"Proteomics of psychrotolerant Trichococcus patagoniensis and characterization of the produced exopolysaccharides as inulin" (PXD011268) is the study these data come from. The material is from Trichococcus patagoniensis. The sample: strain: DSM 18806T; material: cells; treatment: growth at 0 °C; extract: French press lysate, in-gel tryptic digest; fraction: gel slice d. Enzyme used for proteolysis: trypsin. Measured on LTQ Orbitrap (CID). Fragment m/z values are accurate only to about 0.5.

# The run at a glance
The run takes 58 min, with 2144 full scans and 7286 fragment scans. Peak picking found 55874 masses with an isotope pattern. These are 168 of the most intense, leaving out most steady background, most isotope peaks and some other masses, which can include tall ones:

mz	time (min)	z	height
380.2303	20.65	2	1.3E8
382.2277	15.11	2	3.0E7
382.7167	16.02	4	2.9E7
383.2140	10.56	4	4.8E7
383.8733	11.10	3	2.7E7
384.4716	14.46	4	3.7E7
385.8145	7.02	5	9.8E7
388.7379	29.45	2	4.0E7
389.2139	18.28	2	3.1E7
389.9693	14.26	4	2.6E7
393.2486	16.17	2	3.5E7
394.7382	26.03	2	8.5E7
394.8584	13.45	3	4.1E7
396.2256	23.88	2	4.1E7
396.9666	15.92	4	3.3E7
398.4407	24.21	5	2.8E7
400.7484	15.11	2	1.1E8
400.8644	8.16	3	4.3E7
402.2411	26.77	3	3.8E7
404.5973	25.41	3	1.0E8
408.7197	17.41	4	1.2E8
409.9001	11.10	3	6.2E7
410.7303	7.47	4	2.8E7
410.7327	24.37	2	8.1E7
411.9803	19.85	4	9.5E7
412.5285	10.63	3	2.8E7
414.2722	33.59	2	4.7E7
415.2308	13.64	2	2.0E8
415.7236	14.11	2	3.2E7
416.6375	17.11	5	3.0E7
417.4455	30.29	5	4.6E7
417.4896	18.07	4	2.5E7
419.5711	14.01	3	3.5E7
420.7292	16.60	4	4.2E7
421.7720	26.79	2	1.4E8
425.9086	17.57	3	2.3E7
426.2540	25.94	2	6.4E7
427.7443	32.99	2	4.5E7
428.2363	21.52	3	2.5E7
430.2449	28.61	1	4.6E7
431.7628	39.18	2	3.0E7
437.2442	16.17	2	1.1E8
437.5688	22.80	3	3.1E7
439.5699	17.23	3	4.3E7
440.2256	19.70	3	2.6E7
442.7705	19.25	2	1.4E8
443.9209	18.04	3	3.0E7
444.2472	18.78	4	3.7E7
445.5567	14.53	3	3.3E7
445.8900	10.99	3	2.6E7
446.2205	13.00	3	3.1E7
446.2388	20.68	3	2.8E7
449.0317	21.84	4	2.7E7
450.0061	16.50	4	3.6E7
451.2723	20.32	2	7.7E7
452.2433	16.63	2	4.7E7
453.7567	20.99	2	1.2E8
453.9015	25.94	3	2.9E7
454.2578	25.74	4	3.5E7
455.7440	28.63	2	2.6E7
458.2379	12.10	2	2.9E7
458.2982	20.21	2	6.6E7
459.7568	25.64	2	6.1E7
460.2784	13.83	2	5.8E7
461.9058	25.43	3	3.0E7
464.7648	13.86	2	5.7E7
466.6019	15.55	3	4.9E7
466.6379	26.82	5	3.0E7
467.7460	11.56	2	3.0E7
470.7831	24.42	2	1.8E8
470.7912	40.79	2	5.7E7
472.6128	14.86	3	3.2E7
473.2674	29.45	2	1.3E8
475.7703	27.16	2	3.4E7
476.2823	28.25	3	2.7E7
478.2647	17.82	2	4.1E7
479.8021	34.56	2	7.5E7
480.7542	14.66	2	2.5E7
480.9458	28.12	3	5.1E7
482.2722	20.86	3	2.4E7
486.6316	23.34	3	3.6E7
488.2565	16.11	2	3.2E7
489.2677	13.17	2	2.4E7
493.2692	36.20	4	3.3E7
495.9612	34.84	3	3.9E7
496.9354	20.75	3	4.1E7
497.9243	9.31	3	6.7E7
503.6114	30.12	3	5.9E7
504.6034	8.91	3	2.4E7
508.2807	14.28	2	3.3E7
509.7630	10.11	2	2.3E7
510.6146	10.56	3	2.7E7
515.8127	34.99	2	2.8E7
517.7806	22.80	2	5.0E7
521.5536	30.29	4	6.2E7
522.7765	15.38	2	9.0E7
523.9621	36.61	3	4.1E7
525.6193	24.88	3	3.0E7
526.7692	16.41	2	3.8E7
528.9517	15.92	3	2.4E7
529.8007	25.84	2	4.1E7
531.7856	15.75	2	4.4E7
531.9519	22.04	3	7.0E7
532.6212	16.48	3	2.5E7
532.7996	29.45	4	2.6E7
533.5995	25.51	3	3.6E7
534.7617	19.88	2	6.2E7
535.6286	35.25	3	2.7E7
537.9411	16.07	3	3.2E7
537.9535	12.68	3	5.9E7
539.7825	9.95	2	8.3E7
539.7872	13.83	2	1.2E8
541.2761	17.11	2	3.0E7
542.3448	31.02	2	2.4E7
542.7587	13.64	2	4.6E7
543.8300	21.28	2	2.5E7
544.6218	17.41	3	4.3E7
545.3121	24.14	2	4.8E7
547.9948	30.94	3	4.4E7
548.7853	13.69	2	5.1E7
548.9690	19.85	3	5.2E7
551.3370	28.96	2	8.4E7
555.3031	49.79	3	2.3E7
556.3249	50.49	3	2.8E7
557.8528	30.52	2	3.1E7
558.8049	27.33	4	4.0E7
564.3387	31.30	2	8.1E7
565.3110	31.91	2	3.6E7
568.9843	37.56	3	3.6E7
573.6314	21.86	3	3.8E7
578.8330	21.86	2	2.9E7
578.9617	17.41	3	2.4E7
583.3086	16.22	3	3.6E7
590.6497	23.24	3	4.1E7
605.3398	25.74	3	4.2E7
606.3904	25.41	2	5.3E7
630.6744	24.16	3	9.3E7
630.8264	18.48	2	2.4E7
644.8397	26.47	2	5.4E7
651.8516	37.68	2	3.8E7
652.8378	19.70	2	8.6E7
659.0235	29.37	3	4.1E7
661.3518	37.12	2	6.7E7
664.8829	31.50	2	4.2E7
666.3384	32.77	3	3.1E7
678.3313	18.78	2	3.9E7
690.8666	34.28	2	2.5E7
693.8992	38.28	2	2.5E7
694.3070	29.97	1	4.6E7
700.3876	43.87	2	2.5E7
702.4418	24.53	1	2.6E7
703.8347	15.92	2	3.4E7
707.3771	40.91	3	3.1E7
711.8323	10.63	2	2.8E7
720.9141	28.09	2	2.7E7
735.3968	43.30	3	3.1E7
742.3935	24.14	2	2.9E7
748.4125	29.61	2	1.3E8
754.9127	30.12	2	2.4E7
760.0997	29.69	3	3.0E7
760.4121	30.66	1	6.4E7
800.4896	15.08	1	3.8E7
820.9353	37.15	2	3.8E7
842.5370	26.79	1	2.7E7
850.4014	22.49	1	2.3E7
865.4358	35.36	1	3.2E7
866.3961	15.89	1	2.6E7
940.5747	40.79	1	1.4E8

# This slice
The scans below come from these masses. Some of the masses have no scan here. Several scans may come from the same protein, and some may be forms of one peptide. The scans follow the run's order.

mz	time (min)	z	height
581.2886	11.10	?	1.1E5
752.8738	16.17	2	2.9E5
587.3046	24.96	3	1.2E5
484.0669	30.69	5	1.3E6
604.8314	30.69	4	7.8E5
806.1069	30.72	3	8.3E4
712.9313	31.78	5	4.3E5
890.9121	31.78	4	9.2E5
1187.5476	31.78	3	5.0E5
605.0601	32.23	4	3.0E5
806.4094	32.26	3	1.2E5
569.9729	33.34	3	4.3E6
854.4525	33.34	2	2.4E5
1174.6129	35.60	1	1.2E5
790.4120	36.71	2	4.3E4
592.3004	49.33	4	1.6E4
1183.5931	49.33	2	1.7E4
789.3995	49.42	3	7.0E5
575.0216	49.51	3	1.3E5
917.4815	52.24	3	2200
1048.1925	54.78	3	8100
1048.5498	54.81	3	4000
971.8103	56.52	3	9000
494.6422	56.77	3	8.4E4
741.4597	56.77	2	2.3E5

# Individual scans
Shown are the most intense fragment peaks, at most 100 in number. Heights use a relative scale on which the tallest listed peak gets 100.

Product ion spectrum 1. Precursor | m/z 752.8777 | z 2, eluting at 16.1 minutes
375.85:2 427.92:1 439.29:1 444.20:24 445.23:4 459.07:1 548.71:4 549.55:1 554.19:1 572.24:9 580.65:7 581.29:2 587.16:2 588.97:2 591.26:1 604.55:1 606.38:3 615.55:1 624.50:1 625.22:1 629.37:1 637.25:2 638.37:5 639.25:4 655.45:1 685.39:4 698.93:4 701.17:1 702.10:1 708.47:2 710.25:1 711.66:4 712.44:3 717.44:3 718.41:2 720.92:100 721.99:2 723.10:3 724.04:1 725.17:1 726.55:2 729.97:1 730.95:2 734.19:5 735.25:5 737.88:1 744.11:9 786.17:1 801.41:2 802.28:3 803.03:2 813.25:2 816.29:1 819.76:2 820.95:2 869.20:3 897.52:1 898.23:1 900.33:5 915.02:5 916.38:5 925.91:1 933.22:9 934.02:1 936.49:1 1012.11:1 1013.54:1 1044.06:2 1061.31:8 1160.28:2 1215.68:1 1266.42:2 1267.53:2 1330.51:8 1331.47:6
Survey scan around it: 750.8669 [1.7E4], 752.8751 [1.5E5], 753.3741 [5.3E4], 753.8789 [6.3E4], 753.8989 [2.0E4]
What it could be:
1) TQDM[+15.9949]LSQIKPGDR: 99%
Source protein: Protein translocase subunit yajC (C8U37_1339, A0A2T5I810)
Marked peaks: {"444.20": "y4", "445.23": "y4 isotope", "572.24": "y5", "580.65": "y10++", "638.37": "y11++", "685.39": "y6", "744.11": "prec-H2O++", "802.28": "b7-H2O", "900.33": "y8", "916.38": "b8-NH3", "933.22": "b8", "1061.31": "b9", "1330.51": "b12", "1331.47": "b12 isotope"}

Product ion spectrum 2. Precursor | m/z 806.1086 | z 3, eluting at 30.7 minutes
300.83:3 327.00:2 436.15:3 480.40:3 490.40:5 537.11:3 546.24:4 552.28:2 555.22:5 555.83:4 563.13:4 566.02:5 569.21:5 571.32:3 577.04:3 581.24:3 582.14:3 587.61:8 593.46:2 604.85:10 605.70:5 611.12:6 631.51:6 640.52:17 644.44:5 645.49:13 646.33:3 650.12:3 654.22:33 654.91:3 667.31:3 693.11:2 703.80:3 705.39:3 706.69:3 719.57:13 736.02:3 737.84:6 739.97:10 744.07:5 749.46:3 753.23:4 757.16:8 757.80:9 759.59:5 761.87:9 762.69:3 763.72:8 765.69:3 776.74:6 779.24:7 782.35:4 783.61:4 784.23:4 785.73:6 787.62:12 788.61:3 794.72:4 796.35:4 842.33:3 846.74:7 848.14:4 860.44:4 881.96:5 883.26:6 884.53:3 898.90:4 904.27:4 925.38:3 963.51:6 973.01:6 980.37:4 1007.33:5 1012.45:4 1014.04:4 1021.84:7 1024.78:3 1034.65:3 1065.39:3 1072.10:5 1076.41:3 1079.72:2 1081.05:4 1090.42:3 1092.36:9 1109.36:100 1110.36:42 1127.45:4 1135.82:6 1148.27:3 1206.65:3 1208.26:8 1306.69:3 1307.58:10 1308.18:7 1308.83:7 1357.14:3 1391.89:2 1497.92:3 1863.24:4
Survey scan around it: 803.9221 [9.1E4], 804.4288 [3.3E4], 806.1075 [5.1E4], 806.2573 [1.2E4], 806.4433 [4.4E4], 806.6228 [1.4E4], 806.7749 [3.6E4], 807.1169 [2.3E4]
What it could be:
1) LGRLEKYFSNVPETTAHVNLK: 99%
Source protein: Ribosome hibernation promoting factor (hpf, A0A2T5IMJ6)
Marked peaks: {"327.00": "b3", "555.22": "y10++", "569.21": "b5", "604.85": "y11++ or b10++", "645.49": "b11-H2O++", "654.22": "b11++", "705.39": "y13++", "719.57": "b19+++", "757.16": "b20+++", "782.35": "y7", "842.33": "b7-H2O", "883.26": "y8", "1007.33": "b8", "1012.45": "y9", "1021.84": "b18++", "1076.41": "b9-H2O", "1092.36": "y10-NH3", "1109.36": "y10", "1110.36": "y10 isotope", "1307.58": "b11"}

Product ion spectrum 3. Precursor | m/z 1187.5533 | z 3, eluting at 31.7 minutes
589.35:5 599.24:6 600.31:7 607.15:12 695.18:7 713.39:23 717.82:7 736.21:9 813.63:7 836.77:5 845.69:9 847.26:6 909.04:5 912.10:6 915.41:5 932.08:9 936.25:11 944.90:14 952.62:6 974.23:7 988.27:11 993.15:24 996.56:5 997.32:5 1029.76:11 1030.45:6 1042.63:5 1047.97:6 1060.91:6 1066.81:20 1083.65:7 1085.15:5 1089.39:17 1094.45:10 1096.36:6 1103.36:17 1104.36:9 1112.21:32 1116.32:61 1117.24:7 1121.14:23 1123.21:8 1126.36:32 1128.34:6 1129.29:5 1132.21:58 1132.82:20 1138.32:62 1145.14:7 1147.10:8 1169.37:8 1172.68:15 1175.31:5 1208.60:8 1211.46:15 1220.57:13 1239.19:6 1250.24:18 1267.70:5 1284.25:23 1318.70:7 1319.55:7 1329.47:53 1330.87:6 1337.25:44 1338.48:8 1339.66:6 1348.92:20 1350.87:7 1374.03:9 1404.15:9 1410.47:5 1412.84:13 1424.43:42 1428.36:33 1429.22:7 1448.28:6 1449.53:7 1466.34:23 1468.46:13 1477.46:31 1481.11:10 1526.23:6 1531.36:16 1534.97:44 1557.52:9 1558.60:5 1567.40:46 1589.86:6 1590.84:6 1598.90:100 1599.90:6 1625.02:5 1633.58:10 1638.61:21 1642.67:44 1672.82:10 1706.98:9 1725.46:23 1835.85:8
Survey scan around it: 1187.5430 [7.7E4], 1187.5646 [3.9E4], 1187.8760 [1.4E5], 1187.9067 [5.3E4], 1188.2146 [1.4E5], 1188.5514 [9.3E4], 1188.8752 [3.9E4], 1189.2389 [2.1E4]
What it could be:
1) ISKVATITTDDAIVEDYSATESEQEQEDKSEE: 99%
Source protein: Protein translocase subunit yajC (C8U37_1339, A0A2T5I810)
Marked peaks: {"607.15": "y5", "695.18": "b7-H2O", "736.21": "y6", "836.77": "b16++", "915.41": "b9", "944.90": "y16++", "988.27": "b19-H2O++", "993.15": "y8", "997.32": "b19++", "1030.45": "b10", "1047.97": "b20++", "1066.81": "y18++", "1112.21": "b21++", "1116.32": "y19++", "1121.14": "y9", "1128.34": "b11-NH3", "1129.29": "b11-NH3 isotope", "1138.32": "b31+++", "1172.68": "y20++", "1211.46": "b23-H2O++", "1220.57": "b23++", "1250.24": "y10", "1284.25": "b24++", "1329.47": "b13", "1337.25": "y11", "1348.92": "b25++", "1374.03": "y24++", "1404.15": "b26-H2O++", "1410.47": "b14-H2O", "1412.84": "b26++", "1424.43": "y25++", "1448.28": "y12-H2O", "1466.34": "y12", "1468.46": "b27-H2O++", "1477.46": "b27++", "1481.11": "y26++", "1531.36": "y27++", "1534.97": "b28++", "1557.52": "b15", "1558.60": "b15 isotope", "1567.40": "y13", "1598.90": "b29++", "1633.58": "b30-H2O++", "1642.67": "b30++", "1706.98": "b31++", "1725.46": "y15"}

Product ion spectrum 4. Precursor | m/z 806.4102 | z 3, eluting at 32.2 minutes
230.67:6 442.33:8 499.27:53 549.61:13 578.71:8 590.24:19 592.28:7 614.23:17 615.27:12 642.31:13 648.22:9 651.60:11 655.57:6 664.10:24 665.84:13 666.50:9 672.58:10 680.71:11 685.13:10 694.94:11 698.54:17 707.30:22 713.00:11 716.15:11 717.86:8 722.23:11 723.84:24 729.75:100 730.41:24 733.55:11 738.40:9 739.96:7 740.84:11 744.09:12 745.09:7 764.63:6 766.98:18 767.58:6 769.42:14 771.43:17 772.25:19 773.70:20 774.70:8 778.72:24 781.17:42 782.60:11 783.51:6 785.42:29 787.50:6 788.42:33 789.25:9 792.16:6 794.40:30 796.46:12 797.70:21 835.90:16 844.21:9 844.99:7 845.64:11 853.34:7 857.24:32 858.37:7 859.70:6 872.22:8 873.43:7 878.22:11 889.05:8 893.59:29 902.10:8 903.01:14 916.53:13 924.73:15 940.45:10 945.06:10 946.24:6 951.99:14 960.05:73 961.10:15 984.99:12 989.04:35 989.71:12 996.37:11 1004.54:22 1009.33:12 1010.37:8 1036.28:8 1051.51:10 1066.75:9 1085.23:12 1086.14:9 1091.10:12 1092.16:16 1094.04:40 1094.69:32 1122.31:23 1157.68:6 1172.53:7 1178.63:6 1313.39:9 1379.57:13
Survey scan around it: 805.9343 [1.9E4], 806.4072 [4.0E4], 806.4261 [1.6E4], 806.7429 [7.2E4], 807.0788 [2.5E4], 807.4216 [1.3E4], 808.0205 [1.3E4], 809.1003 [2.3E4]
What it could be:
1) TEPLKGFVHSTESFGSVDGPGIR: 99%
Source protein: Pyruvate formate-lyase-activating enzyme (C8U37_10828, A0A2T5IKW2)
Marked peaks: {"442.33": "y4", "499.27": "y5", "614.23": "y6", "664.10": "b12++", "698.54": "b13-H2O++", "707.30": "b13++", "729.75": "y21+++", "781.17": "b14++", "857.24": "y9", "858.37": "y9 isotope", "893.59": "b17-H2O++", "960.05": "b18++", "989.04": "y19++", "1004.54": "y10", "1009.33": "b9", "1010.37": "b9 isotope", "1094.04": "y21++", "1122.31": "b22++"}

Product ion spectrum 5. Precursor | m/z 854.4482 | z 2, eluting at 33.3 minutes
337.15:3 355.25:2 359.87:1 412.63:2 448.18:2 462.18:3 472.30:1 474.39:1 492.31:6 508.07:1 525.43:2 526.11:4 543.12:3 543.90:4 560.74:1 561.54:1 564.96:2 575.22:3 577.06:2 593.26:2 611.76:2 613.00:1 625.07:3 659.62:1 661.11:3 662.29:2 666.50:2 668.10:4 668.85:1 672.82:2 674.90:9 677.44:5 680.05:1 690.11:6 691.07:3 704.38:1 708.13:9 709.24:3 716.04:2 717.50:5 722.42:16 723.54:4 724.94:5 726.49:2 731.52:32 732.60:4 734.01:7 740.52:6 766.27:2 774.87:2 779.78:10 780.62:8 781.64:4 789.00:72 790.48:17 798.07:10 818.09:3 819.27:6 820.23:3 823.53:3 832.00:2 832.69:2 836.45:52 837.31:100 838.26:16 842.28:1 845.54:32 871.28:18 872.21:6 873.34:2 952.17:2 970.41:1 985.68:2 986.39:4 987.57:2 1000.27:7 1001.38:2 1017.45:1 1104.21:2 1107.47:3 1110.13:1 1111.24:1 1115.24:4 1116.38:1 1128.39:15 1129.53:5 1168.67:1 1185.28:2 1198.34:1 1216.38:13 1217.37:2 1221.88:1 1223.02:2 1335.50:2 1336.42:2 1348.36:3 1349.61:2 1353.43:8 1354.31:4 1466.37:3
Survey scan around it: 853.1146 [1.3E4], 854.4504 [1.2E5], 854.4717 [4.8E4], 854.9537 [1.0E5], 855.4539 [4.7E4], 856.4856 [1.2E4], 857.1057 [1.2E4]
What it could be:
1) KLLHTEDYKGYLDL: 99%
Source protein: Pyruvate formate-lyase-activating enzyme (C8U37_10828, A0A2T5IKW2)
Marked peaks: {"337.15": "b3-H2O", "575.22": "b5-H2O", "674.90": "b11++", "690.11": "y6-H2O", "691.07": "y6-H2O isotope", "708.13": "y6", "709.24": "y6 isotope", "722.42": "b6 or b12-H2O++", "731.52": "b12++", "779.78": "b13-H2O++", "789.00": "b13++", "790.48": "y13++", "819.27": "b7-H2O", "837.31": "b7", "838.26": "b7 isotope", "845.54": "prec-H2O++", "871.28": "y7", "872.21": "y7 isotope", "986.39": "y8", "987.57": "y8 isotope", "1000.27": "b8", "1001.38": "b8 isotope", "1128.39": "b9", "1129.53": "b9 isotope", "1216.38": "y10", "1217.37": "y10 isotope", "1335.50": "y11-H2O", "1353.43": "y11", "1354.31": "y11 isotope"}

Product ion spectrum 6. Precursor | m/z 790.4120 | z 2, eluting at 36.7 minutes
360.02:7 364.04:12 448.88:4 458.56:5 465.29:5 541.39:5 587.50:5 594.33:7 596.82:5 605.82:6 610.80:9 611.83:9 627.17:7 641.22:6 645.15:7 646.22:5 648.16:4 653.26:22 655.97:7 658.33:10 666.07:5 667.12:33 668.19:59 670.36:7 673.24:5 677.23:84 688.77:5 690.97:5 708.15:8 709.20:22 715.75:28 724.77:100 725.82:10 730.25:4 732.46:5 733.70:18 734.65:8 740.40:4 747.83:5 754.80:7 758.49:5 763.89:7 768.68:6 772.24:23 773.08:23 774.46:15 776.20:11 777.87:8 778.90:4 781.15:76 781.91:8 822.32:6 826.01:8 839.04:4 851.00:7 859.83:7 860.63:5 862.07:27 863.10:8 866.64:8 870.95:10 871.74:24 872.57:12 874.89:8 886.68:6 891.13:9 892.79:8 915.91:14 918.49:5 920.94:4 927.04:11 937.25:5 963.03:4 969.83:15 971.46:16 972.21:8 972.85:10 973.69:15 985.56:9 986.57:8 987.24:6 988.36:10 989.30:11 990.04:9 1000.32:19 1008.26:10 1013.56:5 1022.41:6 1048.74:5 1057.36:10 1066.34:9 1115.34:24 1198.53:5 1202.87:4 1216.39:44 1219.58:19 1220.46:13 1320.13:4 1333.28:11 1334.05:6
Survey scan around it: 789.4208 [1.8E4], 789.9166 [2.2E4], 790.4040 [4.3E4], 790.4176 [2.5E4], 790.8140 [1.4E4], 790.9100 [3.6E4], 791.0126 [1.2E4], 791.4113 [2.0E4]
Compared with scan 5, this peptide measures about 128.07 Da lighter. The peaks in common include that scan's y6 and y10. Moved by the same mass, divided by the ion's charge: that scan's b7 to 709.20 (b6 here), b9 to 1000.32 (b8 here), b11++ to 610.80 (b10++ here), b12++ to 667.12 (b11++ here).
What it could be:
1) LLHTEDYKGYLDL: 99%
Source protein: Pyruvate formate-lyase-activating enzyme (C8U37_10828, A0A2T5IKW2)
Marked peaks: {"360.02": "y3", "364.04": "b3", "610.80": "b10++", "667.12": "b11++", "668.19": "y11-H2O++", "677.23": "y11++", "708.15": "y6", "709.20": "b6", "724.77": "b12++ or y12-H2O++", "733.70": "y12++", "781.15": "prec-H2O++", "1000.32": "b8", "1057.36": "b9", "1115.34": "y9", "1216.39": "y10"}

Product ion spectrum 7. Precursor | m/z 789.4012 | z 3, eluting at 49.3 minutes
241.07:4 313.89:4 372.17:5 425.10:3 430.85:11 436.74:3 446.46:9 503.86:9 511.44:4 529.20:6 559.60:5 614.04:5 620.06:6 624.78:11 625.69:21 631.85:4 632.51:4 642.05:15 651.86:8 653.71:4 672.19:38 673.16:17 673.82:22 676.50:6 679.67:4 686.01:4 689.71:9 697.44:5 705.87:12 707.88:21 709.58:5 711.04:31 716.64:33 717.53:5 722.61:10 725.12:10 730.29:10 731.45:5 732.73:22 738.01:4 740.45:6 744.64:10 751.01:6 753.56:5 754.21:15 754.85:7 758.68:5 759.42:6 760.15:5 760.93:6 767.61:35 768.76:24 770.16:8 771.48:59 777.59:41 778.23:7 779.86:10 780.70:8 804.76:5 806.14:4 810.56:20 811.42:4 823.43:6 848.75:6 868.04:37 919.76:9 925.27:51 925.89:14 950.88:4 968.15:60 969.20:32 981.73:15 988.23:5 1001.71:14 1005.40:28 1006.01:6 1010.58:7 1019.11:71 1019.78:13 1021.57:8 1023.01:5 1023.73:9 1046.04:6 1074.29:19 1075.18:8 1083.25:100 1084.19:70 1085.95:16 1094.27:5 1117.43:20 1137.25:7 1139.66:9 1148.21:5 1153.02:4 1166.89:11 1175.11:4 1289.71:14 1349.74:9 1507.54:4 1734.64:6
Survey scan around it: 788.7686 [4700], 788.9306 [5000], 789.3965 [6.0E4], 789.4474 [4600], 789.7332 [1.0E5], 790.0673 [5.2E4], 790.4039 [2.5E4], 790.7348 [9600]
What it could be:
1) AEETSNDLYGSIDLVVDKLER: 99%
Source protein: Ribosome hibernation promoting factor (hpf, A0A2T5IMJ6)
Marked peaks: {"631.85": "b12-H2O++", "672.19": "y12++", "730.29": "b7-NH3", "731.45": "b7-NH3 isotope", "754.21": "y13++", "754.85": "b14++", "759.42": "y6", "810.56": "y14++", "868.04": "y15++", "925.27": "y16++", "968.15": "y17++", "1005.40": "b9-H2O", "1019.11": "y18++", "1023.01": "b19-H2O++", "1083.25": "y19++", "1148.21": "y20++"}

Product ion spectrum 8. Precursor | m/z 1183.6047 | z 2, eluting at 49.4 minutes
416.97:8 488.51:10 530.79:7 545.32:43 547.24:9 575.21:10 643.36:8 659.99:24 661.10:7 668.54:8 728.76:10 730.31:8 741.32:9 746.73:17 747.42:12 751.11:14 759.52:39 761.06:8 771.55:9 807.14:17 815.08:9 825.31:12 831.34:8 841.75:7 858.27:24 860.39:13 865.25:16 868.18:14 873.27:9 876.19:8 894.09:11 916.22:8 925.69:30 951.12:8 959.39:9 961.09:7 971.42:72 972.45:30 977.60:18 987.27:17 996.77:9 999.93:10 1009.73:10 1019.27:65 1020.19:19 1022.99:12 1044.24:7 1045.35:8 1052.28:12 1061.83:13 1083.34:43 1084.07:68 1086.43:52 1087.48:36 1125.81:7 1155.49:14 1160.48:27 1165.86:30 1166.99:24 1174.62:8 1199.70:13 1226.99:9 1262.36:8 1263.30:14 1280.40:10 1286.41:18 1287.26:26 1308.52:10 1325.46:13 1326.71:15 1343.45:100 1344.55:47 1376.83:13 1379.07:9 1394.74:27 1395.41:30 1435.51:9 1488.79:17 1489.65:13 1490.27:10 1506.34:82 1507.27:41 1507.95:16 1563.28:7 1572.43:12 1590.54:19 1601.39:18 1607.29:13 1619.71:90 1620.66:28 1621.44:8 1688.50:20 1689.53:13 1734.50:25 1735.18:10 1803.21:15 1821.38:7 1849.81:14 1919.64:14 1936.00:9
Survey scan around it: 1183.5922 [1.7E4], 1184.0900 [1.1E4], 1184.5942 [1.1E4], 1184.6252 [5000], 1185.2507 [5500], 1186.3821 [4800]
Same neutral mass as scan 7, in a different charge state and at about the same time. Recurring here: scan 7's y6, y18++ and y19++.
What it could be:
1) AEETSNDLYGSIDLVVDKLER: 99%
Source protein: Ribosome hibernation promoting factor (hpf, A0A2T5IMJ6)
Marked peaks: {"416.97": "y3", "545.32": "y4", "643.36": "y5-NH3", "659.99": "y5", "661.10": "y5 isotope", "730.31": "b7-NH3", "741.32": "y6-H2O", "759.52": "y6", "858.27": "y7", "860.39": "b8", "971.42": "y8", "972.45": "y8 isotope", "1019.27": "y18++", "1083.34": "y19++", "1086.43": "y9", "1087.48": "y9 isotope", "1174.62": "prec-H2O++", "1199.70": "y10", "1262.36": "b12-H2O", "1263.30": "b12-NH3", "1280.40": "b12", "1286.41": "y11", "1343.45": "y12", "1344.55": "y12 isotope", "1395.41": "b13", "1506.34": "y13", "1507.27": "y13 isotope", "1590.54": "b15-NH3", "1619.71": "y14", "1620.66": "y14 isotope", "1688.50": "b16-H2O", "1689.53": "b16-H2O isotope", "1936.00": "y17"}

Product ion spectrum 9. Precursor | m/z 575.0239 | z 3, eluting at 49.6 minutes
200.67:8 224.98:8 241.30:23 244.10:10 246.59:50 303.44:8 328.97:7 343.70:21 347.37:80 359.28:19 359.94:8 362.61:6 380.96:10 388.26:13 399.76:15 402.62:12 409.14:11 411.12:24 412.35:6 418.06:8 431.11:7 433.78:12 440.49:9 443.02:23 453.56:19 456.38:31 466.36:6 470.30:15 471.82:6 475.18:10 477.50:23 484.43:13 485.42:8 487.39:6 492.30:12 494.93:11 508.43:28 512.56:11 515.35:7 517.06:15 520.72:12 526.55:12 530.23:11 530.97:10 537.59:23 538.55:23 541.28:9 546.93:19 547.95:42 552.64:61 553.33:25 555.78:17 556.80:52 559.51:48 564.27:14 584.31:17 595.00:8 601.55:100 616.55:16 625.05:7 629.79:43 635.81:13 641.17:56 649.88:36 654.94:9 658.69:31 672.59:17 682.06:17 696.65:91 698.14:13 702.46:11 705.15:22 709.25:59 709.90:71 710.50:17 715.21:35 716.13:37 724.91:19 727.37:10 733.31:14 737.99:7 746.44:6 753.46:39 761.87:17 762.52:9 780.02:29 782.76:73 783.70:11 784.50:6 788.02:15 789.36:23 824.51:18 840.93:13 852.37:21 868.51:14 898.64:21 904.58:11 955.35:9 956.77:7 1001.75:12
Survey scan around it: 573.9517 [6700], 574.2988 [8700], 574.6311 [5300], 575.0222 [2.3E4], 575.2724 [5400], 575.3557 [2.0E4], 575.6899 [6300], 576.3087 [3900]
What it could be: no reliable match

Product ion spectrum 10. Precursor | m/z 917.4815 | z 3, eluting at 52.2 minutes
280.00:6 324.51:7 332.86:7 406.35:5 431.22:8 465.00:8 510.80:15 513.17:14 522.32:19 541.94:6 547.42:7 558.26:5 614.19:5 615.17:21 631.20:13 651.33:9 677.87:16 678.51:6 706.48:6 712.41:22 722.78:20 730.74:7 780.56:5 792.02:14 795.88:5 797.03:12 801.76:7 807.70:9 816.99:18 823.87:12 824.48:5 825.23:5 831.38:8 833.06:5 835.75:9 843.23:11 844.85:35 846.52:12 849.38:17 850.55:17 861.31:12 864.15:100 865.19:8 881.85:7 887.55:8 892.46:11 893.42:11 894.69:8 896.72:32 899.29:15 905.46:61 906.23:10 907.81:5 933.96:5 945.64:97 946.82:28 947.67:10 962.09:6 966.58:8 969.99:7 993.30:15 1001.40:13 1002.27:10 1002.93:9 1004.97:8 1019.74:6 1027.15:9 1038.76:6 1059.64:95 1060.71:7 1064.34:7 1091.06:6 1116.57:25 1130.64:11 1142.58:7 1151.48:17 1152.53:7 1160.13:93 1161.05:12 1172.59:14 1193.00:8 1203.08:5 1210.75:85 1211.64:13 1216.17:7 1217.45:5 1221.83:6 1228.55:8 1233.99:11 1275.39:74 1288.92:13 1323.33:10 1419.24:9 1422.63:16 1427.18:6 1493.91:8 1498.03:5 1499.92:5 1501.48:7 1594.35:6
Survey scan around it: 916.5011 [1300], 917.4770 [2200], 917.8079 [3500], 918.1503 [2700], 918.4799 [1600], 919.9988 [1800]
What it could be:
1) AEETSNDLYGSIDLVVDKLERQVR as its M+1 isotope: 95%
Source protein: Ribosome hibernation promoting factor (hpf, A0A2T5IMJ6)
Marked peaks: {"431.22": "b4", "465.00": "y7++", "522.32": "y8++ or y13-H2O+++", "558.26": "y4", "614.19": "b6-H2O", "615.17": "b6-NH3", "677.87": "y11++", "792.02": "y13++", "807.70": "y21+++", "835.75": "y14++", "850.55": "y22+++", "864.15": "y15++", "945.64": "y16++", "966.58": "b18-H2O++", "993.30": "y17-H2O++", "1059.64": "y18++", "1116.57": "y19++", "1142.58": "y9", "1160.13": "y20++", "1210.75": "y21++", "1275.39": "y22++"}

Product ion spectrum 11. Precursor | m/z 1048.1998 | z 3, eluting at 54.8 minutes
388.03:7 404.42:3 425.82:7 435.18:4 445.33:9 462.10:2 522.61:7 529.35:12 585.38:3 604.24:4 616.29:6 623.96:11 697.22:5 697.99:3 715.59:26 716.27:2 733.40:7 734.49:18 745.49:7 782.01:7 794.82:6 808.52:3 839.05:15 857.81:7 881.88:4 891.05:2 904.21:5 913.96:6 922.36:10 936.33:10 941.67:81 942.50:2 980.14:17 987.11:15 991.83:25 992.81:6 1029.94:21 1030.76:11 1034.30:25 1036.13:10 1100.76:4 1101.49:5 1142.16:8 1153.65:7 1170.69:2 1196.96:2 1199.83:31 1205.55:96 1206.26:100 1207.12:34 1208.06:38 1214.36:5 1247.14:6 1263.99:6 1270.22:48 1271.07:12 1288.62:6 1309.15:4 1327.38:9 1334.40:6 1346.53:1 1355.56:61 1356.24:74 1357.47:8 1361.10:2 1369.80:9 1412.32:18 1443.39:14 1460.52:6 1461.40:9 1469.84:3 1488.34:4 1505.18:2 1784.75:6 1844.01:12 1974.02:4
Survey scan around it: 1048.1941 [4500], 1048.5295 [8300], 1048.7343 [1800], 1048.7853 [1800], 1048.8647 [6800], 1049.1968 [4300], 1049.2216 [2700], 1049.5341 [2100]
What it could be:
1) GFDIGNEPNLIEENIEADENALEIVRTK: 99%
Source protein: Ribosome hibernation promoting factor (hpf, A0A2T5IMJ6)
Marked peaks: {"404.42": "y3", "522.61": "y9++", "529.35": "b10++", "604.24": "b6", "616.29": "y5", "733.40": "b7", "745.49": "y6", "857.81": "y15++", "904.21": "y24+++", "922.36": "y16++", "980.14": "y26+++", "987.11": "y17++", "1153.65": "b11-NH3", "1170.69": "b11", "1199.83": "b22++", "1205.55": "y21++", "1263.99": "b23++", "1270.22": "y22++", "1327.38": "y23++", "1355.56": "y24++", "1361.10": "b25-H2O++", "1412.32": "y25++", "1784.75": "b16", "1844.01": "y16"}

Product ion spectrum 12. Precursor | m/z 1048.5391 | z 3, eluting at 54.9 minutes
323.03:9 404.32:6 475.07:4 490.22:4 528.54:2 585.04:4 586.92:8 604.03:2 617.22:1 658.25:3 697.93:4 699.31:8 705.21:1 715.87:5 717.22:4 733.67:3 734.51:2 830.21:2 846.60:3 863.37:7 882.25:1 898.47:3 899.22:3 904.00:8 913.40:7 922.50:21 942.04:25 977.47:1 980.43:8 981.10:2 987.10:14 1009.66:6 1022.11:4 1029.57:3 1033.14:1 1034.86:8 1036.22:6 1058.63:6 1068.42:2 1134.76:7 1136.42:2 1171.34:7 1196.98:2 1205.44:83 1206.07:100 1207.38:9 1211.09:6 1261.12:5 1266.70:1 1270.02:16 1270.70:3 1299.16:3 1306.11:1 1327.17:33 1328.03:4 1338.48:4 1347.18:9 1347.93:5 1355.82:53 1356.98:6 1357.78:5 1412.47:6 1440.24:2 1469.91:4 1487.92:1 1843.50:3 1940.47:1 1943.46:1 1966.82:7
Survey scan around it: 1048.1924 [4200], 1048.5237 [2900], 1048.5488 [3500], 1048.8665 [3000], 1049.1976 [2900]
What it could be:
1) GFDIGNEPNLIEENIEADENALEIVRTK as its M+1 isotope: 85%
2) GFDIGN[+0.9840]EPNLIEENIEADENALEIVRTK: 5%
Deamidation and a 13C precursor both add about 1 Da.
Source protein: Ribosome hibernation promoting factor (hpf, A0A2T5IMJ6)
Marked peaks (first sequence): {"404.32": "y3", "490.22": "b5", "586.92": "y10++", "830.21": "b8", "922.50": "y16++", "942.04": "y25+++", "980.43": "y26+++", "987.10": "y17++", "1034.86": "y18-H2O++ or y18-NH3++", "1206.07": "y21++", "1261.12": "y22-H2O++", "1270.02": "y22++", "1327.17": "y23++", "1355.82": "y24++", "1412.47": "y25++"}

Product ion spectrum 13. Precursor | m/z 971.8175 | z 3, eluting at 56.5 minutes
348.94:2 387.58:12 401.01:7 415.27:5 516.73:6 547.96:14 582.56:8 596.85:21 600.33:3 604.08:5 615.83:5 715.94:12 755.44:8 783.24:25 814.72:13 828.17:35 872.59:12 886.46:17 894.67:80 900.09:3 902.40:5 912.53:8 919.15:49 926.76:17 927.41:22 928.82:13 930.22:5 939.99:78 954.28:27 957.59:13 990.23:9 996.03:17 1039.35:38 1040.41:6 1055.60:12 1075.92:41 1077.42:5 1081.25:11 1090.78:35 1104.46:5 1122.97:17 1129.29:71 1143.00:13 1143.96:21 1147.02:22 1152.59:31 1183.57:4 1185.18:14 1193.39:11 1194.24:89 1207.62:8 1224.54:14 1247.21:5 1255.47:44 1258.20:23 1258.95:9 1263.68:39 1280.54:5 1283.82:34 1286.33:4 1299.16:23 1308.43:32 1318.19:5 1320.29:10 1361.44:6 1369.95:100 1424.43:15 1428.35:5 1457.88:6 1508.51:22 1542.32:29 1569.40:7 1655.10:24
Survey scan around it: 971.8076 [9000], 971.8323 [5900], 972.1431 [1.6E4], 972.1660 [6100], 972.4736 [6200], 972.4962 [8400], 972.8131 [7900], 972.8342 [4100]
Compared with scan 11, this peptide measures about 229.15 Da lighter. Shared peaks include that scan's b6 and b23++. Shifted by that mass, divided by the ion's charge: scan 11's y17++ to 872.59 (y15++ here), y21++ to 1090.78 (y19++ here).
What it could be:
1) GFDIGNEPNLIEENIEADENALEIVR: 90%
Source protein: Ribosome hibernation promoting factor (hpf, A0A2T5IMJ6)
Marked peaks: {"604.08": "b6", "715.94": "b7-NH3", "828.17": "b15++", "872.59": "y15++", "919.15": "b17-H2O++", "928.82": "y16++", "1090.78": "y19++", "1129.29": "y10", "1143.00": "b21++", "1258.20": "y11", "1263.68": "b23++", "1299.16": "b12", "1320.29": "b24++", "1369.95": "b25++", "1542.32": "b14"}

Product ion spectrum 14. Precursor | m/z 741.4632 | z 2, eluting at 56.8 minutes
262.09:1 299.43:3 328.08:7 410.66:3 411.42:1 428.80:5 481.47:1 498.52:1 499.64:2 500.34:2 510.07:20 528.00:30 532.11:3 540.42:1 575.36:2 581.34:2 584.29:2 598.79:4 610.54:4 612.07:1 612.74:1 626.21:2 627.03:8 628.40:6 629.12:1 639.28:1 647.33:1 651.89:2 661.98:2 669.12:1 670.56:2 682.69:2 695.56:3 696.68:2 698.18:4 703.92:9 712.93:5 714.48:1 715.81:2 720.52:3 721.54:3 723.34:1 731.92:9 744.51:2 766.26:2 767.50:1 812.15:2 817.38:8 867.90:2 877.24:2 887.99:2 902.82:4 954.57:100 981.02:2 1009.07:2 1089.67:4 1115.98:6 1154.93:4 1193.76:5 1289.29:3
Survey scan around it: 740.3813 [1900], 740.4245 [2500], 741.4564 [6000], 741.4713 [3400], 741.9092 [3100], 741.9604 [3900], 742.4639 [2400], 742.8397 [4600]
What it could be:
1) VEVTVPLPFLVLR: 99%
Source protein: Ribosome hibernation promoting factor (hpf, A0A2T5IMJ6)
Marked peaks: {"328.08": "b3", "510.07": "b5-H2O", "627.03": "y11++", "720.52": "b7-H2O", "817.38": "b8-H2O", "954.57": "y8"}

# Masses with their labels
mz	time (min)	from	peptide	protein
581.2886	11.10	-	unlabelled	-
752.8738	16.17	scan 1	TQDM[+15.9949]LSQIKPGDR	Protein translocase subunit yajC (A0A2T5I810)
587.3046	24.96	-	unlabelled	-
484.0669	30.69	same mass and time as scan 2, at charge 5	LGRLEKYFSNVPETTAHVNLK	hpf
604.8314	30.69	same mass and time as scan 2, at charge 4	LGRLEKYFSNVPETTAHVNLK	hpf
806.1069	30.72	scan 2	LGRLEKYFSNVPETTAHVNLK	hpf
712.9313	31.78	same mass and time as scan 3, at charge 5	ISKVATITTDDAIVEDYSATESEQEQEDKSEE	Protein translocase subunit yajC (A0A2T5I810)
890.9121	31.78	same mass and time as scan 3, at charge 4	ISKVATITTDDAIVEDYSATESEQEQEDKSEE	Protein translocase subunit yajC (A0A2T5I810)
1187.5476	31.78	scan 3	ISKVATITTDDAIVEDYSATESEQEQEDKSEE	Protein translocase subunit yajC (A0A2T5I810)
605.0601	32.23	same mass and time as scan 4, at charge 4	TEPLKGFVHSTESFGSVDGPGIR	Pyruvate formate-lyase-activating enzyme (A0A2T5IKW2)
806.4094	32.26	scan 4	TEPLKGFVHSTESFGSVDGPGIR	Pyruvate formate-lyase-activating enzyme (A0A2T5IKW2)
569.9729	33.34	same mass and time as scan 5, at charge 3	KLLHTEDYKGYLDL	Pyruvate formate-lyase-activating enzyme (A0A2T5IKW2)
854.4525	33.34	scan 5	KLLHTEDYKGYLDL	Pyruvate formate-lyase-activating enzyme (A0A2T5IKW2)
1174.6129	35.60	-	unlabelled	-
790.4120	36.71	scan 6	LLHTEDYKGYLDL	Pyruvate formate-lyase-activating enzyme (A0A2T5IKW2)
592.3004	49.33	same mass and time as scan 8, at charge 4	AEETSNDLYGSIDLVVDKLER	hpf
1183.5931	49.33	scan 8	AEETSNDLYGSIDLVVDKLER	hpf
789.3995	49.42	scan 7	AEETSNDLYGSIDLVVDKLER	hpf
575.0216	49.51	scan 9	unlabelled	-
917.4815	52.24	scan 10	AEETSNDLYGSIDLVVDKLERQVR as its M+1 isotope	hpf
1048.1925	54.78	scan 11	GFDIGNEPNLIEENIEADENALEIVRTK	hpf
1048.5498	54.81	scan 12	GFDIGNEPNLIEENIEADENALEIVRTK as its M+1 isotope	hpf
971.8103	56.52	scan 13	GFDIGNEPNLIEENIEADENALEIVR	hpf
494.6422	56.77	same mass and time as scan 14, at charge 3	VEVTVPLPFLVLR	hpf
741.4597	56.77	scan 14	VEVTVPLPFLVLR	hpf

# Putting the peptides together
- Scans 1 and 3: 2 peptides of Protein translocase subunit yajC (C8U37_1339, A0A2T5I810). These scans cover residues 32-44 and 84-115 of its 115 residues.
- Scans 2, 7, 8, 10, 11, 12, 13 and 14: 6 peptides of Ribosome hibernation promoting factor (hpf, A0A2T5IMJ6). These scans cover residues 25-45, 57-93 and 107-134 of its 185 residues.
- Scans 4, 5 and 6: 3 peptides of Pyruvate formate-lyase-activating enzyme (C8U37_10828, A0A2T5IKW2). These scans cover residues 2-24 and 240-253 of its 253 residues.